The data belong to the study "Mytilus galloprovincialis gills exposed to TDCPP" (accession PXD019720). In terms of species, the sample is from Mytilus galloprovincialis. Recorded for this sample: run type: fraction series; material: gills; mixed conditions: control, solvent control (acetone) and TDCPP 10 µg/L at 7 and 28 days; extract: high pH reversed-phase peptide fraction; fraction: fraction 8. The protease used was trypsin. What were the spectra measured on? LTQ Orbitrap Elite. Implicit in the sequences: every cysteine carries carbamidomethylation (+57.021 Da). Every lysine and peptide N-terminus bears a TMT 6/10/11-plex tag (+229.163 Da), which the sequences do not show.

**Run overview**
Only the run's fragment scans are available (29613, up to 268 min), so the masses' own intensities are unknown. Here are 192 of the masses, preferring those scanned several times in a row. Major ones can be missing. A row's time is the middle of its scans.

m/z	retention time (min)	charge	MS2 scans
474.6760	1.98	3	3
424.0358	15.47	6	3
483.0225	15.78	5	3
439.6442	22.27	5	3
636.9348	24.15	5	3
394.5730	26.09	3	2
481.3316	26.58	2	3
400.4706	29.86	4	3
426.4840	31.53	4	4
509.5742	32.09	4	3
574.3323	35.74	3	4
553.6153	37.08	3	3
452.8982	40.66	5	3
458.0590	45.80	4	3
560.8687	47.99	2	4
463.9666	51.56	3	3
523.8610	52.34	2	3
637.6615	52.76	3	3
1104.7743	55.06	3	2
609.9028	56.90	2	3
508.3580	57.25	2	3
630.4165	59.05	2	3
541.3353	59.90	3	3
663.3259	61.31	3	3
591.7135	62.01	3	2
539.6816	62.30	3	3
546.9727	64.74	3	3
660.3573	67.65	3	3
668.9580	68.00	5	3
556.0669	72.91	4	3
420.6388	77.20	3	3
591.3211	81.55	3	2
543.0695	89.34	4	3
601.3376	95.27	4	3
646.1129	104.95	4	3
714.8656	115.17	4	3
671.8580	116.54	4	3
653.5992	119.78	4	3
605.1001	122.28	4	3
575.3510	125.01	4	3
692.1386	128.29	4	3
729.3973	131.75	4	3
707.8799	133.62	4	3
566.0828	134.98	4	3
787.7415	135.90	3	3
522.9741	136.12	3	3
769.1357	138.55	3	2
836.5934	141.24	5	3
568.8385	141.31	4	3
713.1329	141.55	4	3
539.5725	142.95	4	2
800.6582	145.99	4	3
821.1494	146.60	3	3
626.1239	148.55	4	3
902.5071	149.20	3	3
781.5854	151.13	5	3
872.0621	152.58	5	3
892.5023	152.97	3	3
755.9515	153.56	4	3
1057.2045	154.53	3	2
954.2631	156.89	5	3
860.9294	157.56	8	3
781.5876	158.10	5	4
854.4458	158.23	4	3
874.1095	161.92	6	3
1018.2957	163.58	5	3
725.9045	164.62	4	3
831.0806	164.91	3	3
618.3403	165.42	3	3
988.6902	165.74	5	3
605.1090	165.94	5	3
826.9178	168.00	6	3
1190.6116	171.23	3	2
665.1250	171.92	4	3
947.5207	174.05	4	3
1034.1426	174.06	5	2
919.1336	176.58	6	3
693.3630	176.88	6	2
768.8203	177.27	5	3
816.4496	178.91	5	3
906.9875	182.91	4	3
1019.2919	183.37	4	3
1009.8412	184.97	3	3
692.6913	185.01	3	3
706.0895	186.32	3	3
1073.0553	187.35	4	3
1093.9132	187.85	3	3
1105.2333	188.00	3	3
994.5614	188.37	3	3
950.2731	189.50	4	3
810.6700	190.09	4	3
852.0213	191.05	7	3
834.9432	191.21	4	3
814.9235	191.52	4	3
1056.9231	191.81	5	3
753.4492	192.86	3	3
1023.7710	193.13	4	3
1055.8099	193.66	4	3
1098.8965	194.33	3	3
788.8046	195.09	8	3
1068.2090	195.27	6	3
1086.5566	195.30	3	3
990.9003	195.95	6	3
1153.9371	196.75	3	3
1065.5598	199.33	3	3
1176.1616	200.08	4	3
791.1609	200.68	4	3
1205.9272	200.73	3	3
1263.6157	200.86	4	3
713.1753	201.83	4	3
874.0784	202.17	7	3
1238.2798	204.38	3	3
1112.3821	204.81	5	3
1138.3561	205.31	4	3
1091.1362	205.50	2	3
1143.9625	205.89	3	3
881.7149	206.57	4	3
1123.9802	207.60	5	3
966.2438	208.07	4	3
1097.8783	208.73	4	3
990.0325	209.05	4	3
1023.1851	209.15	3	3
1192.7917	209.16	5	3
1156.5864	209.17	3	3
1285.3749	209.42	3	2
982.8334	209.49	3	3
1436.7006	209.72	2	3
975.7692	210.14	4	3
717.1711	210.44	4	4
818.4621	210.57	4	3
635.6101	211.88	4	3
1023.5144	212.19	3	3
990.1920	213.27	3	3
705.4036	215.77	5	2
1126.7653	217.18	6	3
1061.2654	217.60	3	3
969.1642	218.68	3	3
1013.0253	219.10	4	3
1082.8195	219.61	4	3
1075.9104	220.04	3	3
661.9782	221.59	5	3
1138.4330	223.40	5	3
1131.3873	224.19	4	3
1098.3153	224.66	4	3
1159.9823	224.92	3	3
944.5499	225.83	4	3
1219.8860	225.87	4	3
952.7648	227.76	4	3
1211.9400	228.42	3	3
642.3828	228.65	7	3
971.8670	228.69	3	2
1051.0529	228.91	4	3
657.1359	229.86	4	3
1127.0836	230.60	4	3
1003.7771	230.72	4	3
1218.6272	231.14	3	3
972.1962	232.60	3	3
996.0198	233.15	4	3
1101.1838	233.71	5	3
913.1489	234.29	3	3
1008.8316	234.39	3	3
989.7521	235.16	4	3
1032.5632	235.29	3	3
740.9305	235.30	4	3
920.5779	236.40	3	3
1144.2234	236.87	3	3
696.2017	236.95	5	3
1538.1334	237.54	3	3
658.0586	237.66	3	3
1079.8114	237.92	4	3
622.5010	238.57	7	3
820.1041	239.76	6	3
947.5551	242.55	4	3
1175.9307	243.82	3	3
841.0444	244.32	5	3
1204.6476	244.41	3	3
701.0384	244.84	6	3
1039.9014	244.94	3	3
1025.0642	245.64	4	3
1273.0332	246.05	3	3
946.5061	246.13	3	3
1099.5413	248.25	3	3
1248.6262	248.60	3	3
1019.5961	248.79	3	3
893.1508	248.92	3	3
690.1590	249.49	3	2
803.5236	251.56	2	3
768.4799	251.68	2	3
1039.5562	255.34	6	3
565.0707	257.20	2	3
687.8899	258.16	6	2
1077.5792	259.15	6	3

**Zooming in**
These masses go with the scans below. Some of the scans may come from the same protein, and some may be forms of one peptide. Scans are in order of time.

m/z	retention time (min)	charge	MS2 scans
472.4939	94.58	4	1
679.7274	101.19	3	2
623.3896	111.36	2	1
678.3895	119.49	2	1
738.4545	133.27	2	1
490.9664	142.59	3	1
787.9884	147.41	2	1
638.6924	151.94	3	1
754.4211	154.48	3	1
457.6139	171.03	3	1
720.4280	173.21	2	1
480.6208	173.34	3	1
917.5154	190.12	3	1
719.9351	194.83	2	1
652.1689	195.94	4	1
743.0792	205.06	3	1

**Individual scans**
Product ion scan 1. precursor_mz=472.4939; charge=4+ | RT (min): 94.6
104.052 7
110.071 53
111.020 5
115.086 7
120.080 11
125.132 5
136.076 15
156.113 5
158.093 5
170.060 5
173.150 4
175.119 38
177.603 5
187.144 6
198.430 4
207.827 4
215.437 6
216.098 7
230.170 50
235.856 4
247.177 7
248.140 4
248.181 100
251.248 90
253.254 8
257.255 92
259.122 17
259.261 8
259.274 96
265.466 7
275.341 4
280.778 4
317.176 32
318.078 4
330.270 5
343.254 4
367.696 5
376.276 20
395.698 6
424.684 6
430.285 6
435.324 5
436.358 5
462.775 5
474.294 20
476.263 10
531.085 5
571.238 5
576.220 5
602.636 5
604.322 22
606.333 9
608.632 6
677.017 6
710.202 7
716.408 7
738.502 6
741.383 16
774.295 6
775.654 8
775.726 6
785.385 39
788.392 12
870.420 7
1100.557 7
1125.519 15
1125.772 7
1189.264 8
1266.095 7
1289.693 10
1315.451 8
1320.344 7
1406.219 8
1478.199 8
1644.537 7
Top hit: ITNWWSEHQGMLR
Match confidence: 0.99
Annotation: 175.119 y1+ | 476.263 y4+ | 604.322 y5+ | 741.383 y6+ | 870.420 y7+ | 343.254 b1+ | 158.093 y1-NH3+ | 1125.519 y9-H2O+ | 104.052 immonium M | 110.071 immonium H | 230.170 tag ion

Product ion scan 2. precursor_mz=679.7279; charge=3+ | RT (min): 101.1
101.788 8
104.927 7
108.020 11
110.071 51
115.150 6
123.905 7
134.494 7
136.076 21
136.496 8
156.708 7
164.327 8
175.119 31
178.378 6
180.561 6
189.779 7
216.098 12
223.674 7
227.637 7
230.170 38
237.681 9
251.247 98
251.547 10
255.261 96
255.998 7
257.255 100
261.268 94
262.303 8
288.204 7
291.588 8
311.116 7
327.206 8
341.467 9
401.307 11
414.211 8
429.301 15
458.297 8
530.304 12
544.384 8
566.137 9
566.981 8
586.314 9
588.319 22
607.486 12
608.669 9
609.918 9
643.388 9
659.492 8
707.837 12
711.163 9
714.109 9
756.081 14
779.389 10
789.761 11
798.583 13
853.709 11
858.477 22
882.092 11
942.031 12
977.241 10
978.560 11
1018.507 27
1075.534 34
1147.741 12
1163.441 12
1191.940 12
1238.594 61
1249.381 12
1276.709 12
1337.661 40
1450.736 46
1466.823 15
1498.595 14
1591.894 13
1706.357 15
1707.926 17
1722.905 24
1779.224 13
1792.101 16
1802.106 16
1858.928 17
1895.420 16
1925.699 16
Top hit: KIVYGCSQLVNAAR
Match confidence: 0.99
Annotation: 175.119 y1+ | 530.304 y5+ | 643.388 y6+ | 858.477 y8+ | 1018.507 y9+ | 1075.534 y10+ | 1238.594 y11+ | 1337.661 y12+ | 1450.736 y13+ | 414.211 y4-NH3+ | 136.076 immonium Y | 230.170 tag ion

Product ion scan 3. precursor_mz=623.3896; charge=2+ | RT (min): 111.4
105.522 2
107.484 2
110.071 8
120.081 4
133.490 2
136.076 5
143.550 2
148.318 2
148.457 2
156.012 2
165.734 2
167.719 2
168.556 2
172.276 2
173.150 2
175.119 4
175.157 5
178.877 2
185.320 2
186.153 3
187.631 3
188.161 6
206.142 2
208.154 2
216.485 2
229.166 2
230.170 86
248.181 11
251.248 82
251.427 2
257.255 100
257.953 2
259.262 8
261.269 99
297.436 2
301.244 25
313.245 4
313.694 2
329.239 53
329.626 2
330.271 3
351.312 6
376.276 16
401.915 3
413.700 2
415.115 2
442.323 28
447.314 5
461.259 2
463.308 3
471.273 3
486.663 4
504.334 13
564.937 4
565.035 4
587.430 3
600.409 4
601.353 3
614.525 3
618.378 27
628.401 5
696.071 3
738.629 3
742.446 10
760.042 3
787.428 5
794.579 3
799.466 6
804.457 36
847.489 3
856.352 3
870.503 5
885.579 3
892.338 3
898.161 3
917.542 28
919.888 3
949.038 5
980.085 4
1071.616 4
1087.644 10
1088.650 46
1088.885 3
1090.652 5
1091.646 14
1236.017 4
Top hit: VIWNGAK
Match confidence: 0.99
Annotation: 376.276 y1+ | 447.314 y2+ | 504.334 y3+ | 618.378 y4+ | 804.457 y5+ | 917.542 y6+ | 329.239 b1+ | 442.323 b2+ | 628.401 b3+ | 742.446 b4+ | 799.466 b5+ | 870.503 b6+ | 601.353 y4-NH3+ | 787.428 y5-NH3+ | 301.244 a1+ | 600.409 a3+ | 230.170 tag ion

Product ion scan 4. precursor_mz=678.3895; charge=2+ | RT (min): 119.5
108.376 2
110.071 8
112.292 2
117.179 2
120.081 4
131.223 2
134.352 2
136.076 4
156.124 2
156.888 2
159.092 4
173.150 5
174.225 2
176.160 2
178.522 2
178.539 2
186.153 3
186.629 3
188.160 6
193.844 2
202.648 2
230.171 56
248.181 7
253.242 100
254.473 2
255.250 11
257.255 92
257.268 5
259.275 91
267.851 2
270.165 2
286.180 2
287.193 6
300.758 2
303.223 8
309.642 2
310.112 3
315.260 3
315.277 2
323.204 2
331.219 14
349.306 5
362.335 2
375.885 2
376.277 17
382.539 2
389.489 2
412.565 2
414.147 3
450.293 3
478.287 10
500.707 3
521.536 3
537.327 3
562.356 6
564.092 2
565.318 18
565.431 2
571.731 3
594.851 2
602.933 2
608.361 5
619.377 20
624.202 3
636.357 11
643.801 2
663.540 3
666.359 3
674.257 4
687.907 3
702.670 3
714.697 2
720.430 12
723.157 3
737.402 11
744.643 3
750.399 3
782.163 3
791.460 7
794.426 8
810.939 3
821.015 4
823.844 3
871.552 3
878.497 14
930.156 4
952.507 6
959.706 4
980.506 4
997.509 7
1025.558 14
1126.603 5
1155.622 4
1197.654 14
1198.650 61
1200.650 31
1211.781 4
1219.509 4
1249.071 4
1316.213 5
Top hit: TFSATGWK
Match confidence: 0.99
Annotation: 376.277 y1+ | 562.356 y2+ | 619.377 y3+ | 720.430 y4+ | 791.460 y5+ | 878.497 y6+ | 1025.558 y7+ | 331.219 b1+ | 478.287 b2+ | 565.318 b3+ | 636.357 b4+ | 737.402 b5+ | 794.426 b6+ | 980.506 b7+ | 303.223 a1+ | 450.293 a2+ | 537.327 a3+ | 608.361 a4+ | 952.507 a7+ | 120.081 immonium F | 159.092 immonium W | 230.171 tag ion

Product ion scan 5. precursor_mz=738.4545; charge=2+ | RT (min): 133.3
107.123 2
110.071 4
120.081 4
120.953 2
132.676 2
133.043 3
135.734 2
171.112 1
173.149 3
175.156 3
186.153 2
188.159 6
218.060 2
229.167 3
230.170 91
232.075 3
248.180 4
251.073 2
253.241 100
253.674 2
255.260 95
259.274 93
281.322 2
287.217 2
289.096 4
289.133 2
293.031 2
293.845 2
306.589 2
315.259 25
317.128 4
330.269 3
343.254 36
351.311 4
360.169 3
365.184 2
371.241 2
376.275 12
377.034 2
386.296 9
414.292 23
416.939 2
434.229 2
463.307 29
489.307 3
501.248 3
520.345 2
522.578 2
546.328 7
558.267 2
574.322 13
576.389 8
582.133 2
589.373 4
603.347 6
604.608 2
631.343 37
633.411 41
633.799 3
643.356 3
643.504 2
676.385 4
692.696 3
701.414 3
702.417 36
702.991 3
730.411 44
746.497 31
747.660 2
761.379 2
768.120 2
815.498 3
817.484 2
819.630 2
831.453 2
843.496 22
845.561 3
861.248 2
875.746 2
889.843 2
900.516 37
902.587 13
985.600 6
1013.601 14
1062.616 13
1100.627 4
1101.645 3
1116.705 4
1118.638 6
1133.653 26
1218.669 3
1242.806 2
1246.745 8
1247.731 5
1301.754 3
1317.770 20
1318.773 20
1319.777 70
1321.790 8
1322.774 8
Top hit: LACGVIGISK
Match confidence: 0.99
Annotation: 376.275 y1+ | 463.307 y2+ | 576.389 y3+ | 633.411 y4+ | 746.497 y5+ | 845.561 y6+ | 902.587 y7+ | 1062.616 y8+ | 1133.653 y9+ | 343.254 b1+ | 414.292 b2+ | 574.322 b3+ | 631.343 b4+ | 730.411 b5+ | 843.496 b6+ | 900.516 b7+ | 1013.601 b8+ | 1100.627 b9+ | 315.259 a1+ | 386.296 a2+ | 546.328 a3+ | 603.347 a4+ | 702.417 a5+ | 815.498 a6+ | 985.600 a8+ | 289.096 internal ACG | 317.128 internal CGV | 133.043 immonium C(cam) | 230.170 tag ion

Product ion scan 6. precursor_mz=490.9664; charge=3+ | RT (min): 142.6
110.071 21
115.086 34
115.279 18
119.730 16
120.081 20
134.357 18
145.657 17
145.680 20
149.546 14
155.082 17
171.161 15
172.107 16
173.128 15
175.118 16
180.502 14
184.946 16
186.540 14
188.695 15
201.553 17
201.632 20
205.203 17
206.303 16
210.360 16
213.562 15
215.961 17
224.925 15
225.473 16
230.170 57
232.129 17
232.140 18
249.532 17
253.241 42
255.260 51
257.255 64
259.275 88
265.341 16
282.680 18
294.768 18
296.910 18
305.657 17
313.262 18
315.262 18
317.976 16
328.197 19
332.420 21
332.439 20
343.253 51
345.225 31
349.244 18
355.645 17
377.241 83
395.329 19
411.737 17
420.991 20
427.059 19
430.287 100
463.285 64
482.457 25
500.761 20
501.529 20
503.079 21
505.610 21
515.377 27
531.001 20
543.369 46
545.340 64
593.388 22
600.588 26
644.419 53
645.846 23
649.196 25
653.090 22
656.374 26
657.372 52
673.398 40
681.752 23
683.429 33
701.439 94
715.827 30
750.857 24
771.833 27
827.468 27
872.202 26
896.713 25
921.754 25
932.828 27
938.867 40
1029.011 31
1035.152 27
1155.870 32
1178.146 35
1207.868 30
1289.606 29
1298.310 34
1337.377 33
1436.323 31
Top hit: LSLTGPQSIIGR
Match confidence: 0.99
Annotation: 175.118 y1+ | 232.140 y2+ | 345.225 y3+ | 545.340 y5+ | 673.398 y6+ | 827.468 y8+ | 343.253 b1+ | 430.287 b2+ | 543.369 b3+ | 644.419 b4+ | 701.439 b5+ | 328.197 y3-NH3+ | 656.374 y6-NH3+ | 683.429 b5-H2O+ | 315.262 a1+ | 515.377 a3+ | 230.170 tag ion

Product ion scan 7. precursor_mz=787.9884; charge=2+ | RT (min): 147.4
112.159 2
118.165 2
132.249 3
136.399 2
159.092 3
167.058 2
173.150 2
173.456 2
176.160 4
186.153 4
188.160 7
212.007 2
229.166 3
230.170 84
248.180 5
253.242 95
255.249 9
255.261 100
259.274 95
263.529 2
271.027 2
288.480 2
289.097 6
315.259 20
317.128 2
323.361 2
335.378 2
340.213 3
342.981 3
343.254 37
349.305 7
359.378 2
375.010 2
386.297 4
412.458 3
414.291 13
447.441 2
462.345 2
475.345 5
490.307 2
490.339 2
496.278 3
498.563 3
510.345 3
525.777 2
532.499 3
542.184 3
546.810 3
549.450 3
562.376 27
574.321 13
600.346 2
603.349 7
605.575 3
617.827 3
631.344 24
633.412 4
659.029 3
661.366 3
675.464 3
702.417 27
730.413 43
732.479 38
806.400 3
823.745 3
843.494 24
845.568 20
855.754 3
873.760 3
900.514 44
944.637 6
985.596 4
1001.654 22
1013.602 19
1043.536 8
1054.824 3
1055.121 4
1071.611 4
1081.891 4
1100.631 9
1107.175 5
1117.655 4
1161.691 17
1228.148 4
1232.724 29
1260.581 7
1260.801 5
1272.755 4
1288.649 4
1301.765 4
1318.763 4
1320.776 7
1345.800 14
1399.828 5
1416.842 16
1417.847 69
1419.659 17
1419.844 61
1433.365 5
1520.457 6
Relative to scan 5, this peptide measures about 99.07 Da heavier. Recurring here: scan 5's b2+, b3+, b4+, b5+, b6+, b7+, b8+ and b9+. Moved by the same mass: scan 5's y1+ to 475.345 (y2+ here), y2+ to 562.376 (y3+ here), y3+ to 675.464 (y4+ here), y4+ to 732.479 (y5+ here), y5+ to 845.568 (y6+ here).
Top hit: LACGVIGISKV
Match confidence: 0.99
Annotation: 475.345 y2+ | 562.376 y3+ | 675.464 y4+ | 732.479 y5+ | 845.568 y6+ | 944.637 y7+ | 1001.654 y8+ | 1161.691 y9+ | 1232.724 y10+ | 343.254 b1+ | 414.291 b2+ | 574.321 b3+ | 631.344 b4+ | 730.413 b5+ | 843.494 b6+ | 900.514 b7+ | 1013.602 b8+ | 1100.631 b9+ | 315.259 a1+ | 386.297 a2+ | 603.349 a4+ | 702.417 a5+ | 289.097 internal ACG | 317.128 internal CGV | 230.170 tag ion

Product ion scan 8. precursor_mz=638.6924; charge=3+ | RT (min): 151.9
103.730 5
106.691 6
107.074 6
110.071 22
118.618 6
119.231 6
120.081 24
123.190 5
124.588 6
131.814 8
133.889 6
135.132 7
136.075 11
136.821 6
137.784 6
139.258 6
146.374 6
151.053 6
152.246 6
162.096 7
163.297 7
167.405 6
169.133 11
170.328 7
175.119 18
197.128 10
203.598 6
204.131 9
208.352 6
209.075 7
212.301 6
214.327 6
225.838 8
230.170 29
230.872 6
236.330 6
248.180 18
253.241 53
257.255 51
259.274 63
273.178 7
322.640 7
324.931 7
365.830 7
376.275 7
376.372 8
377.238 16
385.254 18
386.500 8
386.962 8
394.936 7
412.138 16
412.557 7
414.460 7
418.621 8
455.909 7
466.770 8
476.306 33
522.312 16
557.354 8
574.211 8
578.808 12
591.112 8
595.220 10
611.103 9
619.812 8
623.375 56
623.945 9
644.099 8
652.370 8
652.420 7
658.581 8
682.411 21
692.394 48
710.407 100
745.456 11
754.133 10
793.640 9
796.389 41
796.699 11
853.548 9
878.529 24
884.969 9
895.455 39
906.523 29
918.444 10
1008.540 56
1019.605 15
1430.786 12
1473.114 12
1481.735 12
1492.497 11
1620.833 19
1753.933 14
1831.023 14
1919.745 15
Top hit: FVFSPVLVCNHPLR
Match confidence: 0.99
Annotation: 175.119 y1+ | 385.254 y3+ | 522.312 y4+ | 796.389 y6+ | 895.455 y7+ | 1008.540 y8+ | 377.238 b1+ | 476.306 b2+ | 623.375 b3+ | 710.407 b4+ | 906.523 b6+ | 1019.605 b7+ | 692.394 b4-H2O+ | 682.411 a4+ | 878.529 a6+ | 412.138 internal CNH | 110.071 immonium H | 120.081 immonium F | 230.170 tag ion

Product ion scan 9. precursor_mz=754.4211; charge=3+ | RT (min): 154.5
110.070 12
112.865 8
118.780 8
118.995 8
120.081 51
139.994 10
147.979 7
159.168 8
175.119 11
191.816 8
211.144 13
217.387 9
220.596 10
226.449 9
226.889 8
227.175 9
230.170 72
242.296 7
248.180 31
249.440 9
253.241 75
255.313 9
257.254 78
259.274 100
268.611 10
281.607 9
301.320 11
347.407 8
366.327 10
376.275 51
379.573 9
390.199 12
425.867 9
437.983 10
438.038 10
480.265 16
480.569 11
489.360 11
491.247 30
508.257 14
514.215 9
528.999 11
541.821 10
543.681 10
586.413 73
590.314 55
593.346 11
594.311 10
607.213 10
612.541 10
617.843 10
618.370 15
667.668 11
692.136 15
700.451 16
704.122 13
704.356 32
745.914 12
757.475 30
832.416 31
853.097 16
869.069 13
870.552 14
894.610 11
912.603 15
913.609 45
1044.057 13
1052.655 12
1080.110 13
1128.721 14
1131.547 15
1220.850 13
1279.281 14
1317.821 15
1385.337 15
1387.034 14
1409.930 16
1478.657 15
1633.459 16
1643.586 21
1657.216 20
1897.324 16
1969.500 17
Top hit: CTVNQNANFLIGNPLK
Match confidence: 0.99
Annotation: 376.275 y1+ | 489.360 y2+ | 586.413 y3+ | 700.451 y4+ | 757.475 y5+ | 870.552 y6+ | 390.199 b1+ | 491.247 b2+ | 590.314 b3+ | 704.356 b4+ | 832.416 b5+ | 1131.547 b8+ | 120.081 immonium F | 230.170 tag ion

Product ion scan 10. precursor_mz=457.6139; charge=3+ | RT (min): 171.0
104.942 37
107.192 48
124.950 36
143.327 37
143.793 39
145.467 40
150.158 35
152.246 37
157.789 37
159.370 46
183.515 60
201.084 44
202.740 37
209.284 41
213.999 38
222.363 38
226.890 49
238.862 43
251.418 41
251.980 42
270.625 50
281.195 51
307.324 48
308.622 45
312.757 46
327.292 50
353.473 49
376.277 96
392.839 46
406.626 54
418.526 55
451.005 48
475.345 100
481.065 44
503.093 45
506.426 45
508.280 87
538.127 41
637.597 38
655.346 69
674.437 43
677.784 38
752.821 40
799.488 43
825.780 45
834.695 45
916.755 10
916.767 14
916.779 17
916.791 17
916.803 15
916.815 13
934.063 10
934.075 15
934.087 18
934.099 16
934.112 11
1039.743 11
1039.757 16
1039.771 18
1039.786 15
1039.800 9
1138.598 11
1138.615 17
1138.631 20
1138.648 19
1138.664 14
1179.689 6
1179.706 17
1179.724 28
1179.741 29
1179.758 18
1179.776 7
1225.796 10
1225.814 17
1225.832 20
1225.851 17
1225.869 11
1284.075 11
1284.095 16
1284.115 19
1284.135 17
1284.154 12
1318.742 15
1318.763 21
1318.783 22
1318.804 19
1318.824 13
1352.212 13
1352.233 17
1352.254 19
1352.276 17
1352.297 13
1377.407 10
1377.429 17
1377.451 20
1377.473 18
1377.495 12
Top hit: MFFLQVK
Match confidence: 0.80
Annotation: 376.277 y1+ | 475.345 y2+ | 508.280 b2+ | 655.346 b3+

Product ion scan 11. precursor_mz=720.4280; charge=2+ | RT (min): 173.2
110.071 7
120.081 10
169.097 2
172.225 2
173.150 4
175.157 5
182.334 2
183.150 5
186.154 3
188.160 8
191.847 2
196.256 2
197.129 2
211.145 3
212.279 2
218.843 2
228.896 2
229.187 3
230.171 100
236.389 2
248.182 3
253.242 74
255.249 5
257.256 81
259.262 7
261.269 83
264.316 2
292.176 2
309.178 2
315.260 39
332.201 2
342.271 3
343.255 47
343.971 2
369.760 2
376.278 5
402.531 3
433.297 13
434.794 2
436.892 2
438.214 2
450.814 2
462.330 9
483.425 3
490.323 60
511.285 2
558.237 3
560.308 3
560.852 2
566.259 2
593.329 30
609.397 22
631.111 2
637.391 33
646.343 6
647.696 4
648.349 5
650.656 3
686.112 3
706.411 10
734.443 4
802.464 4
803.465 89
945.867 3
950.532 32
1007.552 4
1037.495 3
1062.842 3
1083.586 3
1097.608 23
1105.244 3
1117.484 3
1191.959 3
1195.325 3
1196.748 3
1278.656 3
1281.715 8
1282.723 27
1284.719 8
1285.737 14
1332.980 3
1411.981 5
Top hit: IFFPLCGK
Match confidence: 0.99
Annotation: 376.278 y1+ | 433.297 y2+ | 593.329 y3+ | 706.411 y4+ | 803.465 y5+ | 950.532 y6+ | 1097.608 y7+ | 343.255 b1+ | 490.323 b2+ | 637.391 b3+ | 734.443 b4+ | 1007.552 b6+ | 315.260 a1+ | 462.330 a2+ | 609.397 a3+ | 183.150 internal PL-CO | 211.145 internal PL | 120.081 immonium F | 230.171 tag ion

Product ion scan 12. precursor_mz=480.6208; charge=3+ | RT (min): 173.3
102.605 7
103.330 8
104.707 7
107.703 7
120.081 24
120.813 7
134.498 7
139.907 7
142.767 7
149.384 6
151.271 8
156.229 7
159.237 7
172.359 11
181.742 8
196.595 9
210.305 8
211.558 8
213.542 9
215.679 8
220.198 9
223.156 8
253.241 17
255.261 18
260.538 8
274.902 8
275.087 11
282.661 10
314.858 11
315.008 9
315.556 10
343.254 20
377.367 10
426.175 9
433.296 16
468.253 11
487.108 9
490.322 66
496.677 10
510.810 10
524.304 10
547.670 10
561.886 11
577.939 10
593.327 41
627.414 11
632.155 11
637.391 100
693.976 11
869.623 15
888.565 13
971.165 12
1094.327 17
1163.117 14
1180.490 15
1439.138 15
The same neutral mass as scan 11, at another charge and at about the same time. The peaks in common include scan 11's b1+, b2+, b3+, y2+ and y3+.
Top hit: IFFPLCGK
Match confidence: 0.95
Annotation: 433.296 y2+ | 593.327 y3+ | 343.254 b1+ | 490.322 b2+ | 637.391 b3+ | 120.081 immonium F

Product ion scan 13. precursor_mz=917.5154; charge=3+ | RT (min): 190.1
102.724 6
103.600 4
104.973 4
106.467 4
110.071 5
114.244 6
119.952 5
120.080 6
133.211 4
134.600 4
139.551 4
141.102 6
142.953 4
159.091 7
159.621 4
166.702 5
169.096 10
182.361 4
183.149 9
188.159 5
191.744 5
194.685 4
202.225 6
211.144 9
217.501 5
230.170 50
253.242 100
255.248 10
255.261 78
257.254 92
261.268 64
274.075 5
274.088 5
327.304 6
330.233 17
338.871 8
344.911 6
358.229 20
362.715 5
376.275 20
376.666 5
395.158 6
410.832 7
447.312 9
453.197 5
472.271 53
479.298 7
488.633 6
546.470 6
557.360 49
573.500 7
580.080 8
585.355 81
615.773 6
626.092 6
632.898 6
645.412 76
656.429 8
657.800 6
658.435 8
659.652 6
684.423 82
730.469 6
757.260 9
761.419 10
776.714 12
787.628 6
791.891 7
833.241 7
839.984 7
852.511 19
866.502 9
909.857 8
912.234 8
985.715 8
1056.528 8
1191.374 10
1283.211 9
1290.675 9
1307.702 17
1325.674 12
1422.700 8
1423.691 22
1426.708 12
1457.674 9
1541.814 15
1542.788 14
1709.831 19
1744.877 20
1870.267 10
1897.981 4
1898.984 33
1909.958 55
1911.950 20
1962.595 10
Top hit: QNLVPAPIFSFYLDRDPTAK
Match confidence: 0.99
Annotation: 376.275 y1+ | 447.312 y2+ | 645.412 y4+ | 1307.702 y9+ | 1541.814 y11+ | 358.229 b1+ | 472.271 b2+ | 585.355 b3+ | 684.423 b4+ | 852.511 b6+ | 1290.675 y9-NH3+ | 330.233 a1+ | 557.360 a3+ | 656.429 a4+ | 120.080 immonium F | 230.170 tag ion

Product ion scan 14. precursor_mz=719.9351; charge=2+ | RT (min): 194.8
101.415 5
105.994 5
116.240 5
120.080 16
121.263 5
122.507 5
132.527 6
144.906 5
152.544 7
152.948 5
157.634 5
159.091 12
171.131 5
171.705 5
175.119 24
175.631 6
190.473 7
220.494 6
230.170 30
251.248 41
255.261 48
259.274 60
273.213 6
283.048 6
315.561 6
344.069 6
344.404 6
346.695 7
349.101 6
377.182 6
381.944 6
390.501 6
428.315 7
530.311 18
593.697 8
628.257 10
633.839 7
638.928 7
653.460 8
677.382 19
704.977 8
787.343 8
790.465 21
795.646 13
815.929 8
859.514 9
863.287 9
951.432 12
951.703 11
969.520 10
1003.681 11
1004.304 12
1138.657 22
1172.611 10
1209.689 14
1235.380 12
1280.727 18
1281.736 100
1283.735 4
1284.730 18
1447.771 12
Top hit: ATQFLFTLIR
Match confidence: 0.98
Annotation: 175.119 y1+ | 1138.657 y9+ | 530.311 b3+ | 677.382 b4+ | 790.465 b5+ | 273.213 a1+ | 120.080 immonium F | 230.170 tag ion

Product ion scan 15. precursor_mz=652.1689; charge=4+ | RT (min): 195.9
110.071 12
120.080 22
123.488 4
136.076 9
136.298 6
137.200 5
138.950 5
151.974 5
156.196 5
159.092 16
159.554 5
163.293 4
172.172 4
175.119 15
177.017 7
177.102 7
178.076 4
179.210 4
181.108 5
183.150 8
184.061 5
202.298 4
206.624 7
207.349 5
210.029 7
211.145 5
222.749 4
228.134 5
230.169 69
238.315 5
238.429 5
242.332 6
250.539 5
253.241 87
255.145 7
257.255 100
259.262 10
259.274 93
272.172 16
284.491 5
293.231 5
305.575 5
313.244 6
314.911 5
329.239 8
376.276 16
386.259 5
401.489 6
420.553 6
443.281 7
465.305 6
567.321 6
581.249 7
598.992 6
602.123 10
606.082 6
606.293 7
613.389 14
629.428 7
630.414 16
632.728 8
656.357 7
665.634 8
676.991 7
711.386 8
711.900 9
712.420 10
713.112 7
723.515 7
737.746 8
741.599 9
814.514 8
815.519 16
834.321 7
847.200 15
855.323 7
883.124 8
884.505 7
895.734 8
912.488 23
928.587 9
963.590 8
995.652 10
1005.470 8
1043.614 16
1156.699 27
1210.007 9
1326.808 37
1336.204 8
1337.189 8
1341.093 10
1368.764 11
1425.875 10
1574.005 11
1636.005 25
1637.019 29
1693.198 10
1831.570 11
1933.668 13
Top hit: VNLGKPLVGILDLWKPR
Match confidence: 0.99
Annotation: 175.119 y1+ | 272.172 y2+ | 629.428 y3+ | 815.519 y4+ | 928.587 y5+ | 1043.614 y6+ | 1156.699 y7+ | 1326.808 y9+ | 1425.875 y10+ | 1636.005 y12+ | 329.239 b1+ | 443.281 b2+ | 613.389 b4+ | 255.145 y2-NH3+ | 159.092 immonium W | 230.169 tag ion | 1637.019 y12+ iso1

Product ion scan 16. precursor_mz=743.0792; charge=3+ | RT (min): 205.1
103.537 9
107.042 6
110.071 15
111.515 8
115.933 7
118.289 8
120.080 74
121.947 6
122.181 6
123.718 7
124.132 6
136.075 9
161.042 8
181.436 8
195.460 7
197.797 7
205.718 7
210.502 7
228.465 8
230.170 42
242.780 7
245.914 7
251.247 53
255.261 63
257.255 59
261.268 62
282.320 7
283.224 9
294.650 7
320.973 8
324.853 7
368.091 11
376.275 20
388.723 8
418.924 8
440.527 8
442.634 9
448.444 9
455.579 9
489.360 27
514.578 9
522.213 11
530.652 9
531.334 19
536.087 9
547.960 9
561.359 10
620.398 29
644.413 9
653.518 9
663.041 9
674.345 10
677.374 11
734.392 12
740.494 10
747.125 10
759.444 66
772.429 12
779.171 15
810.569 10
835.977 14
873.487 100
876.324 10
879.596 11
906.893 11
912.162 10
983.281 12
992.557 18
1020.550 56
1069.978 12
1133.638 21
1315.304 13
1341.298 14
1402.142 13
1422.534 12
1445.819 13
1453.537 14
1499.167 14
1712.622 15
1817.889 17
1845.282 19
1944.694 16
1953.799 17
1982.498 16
Top hit: SLTLDNFIQSCVMLK
Match confidence: 0.99
Annotation: 376.275 y1+ | 489.360 y2+ | 620.398 y3+ | 531.334 b3+ | 644.413 b4+ | 759.444 b5+ | 873.487 b6+ | 1020.550 b7+ | 1133.638 b8+ | 992.557 a7+ | 120.080 immonium F | 230.170 tag ion

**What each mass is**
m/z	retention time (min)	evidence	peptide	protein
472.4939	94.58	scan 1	ITNWWSEHQGMLR	Radixin (A0A8B6D723)
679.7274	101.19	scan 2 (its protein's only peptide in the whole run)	KIVYGCSQLVNAAR	Sec1 family domain-containing protein 1 (A0A8B6CFI8) (rests on one peptide)
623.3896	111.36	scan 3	VIWNGAK	Methenyltetrahydrofolate synthase domain-containing protein (A0A8B6HRA5)
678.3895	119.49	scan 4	TFSATGWK	Kynurenine---oxoglutarate transaminase / cysteine-S-conjugate beta-lyase / glutamine (A0A8B6CIR3)
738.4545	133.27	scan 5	LACGVIGISK	superoxide dismutase (A0A8B6HN15)
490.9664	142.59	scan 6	LSLTGPQSIIGR	superoxide dismutase (A0A8B6HN15)
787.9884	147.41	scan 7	LACGVIGISKV	superoxide dismutase (A0A8B6HN15)
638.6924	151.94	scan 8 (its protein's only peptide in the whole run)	FVFSPVLVCNHPLR	ADP-dependent glucokinase (A0A8B6C5E6) (rests on one peptide)
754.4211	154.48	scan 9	CTVNQNANFLIGNPLK	CD80-like immunoglobulin C2-set domain-containing protein (A0A8B6GVE1)
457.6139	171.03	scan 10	MFFLQVK (uncertain)	Radixin (A0A8B6D723), if the peptide is right
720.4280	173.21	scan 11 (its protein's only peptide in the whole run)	IFFPLCGK	thiopurine S-methyltransferase (A0A8B6H849) (rests on one peptide)
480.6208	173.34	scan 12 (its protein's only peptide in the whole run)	IFFPLCGK	thiopurine S-methyltransferase (A0A8B6H849) (rests on one peptide)
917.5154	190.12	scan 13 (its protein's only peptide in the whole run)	QNLVPAPIFSFYLDRDPTAK	Cathepsin D (A0A8B6D4C8) (rests on one peptide)
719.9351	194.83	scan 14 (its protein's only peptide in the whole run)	ATQFLFTLIR	CARD domain-containing protein (A0A8B6CVJ0) (rests on one peptide)
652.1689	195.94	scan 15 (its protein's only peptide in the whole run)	VNLGKPLVGILDLWKPR	Mucosa-associated lymphoid tissue lymphoma translocation protein 1 (A0A8B6GL08) (rests on one peptide)
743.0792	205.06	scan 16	SLTLDNFIQSCVMLK	EF-hand domain-containing protein (A0A8B6CV37)

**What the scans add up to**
- Scans 5, 6 and 7: 3 peptides of superoxide dismutase (MGAL_10B067307, A0A8B6HN15). These scans cover residues 129-140 and 169-179 of its 179 residues.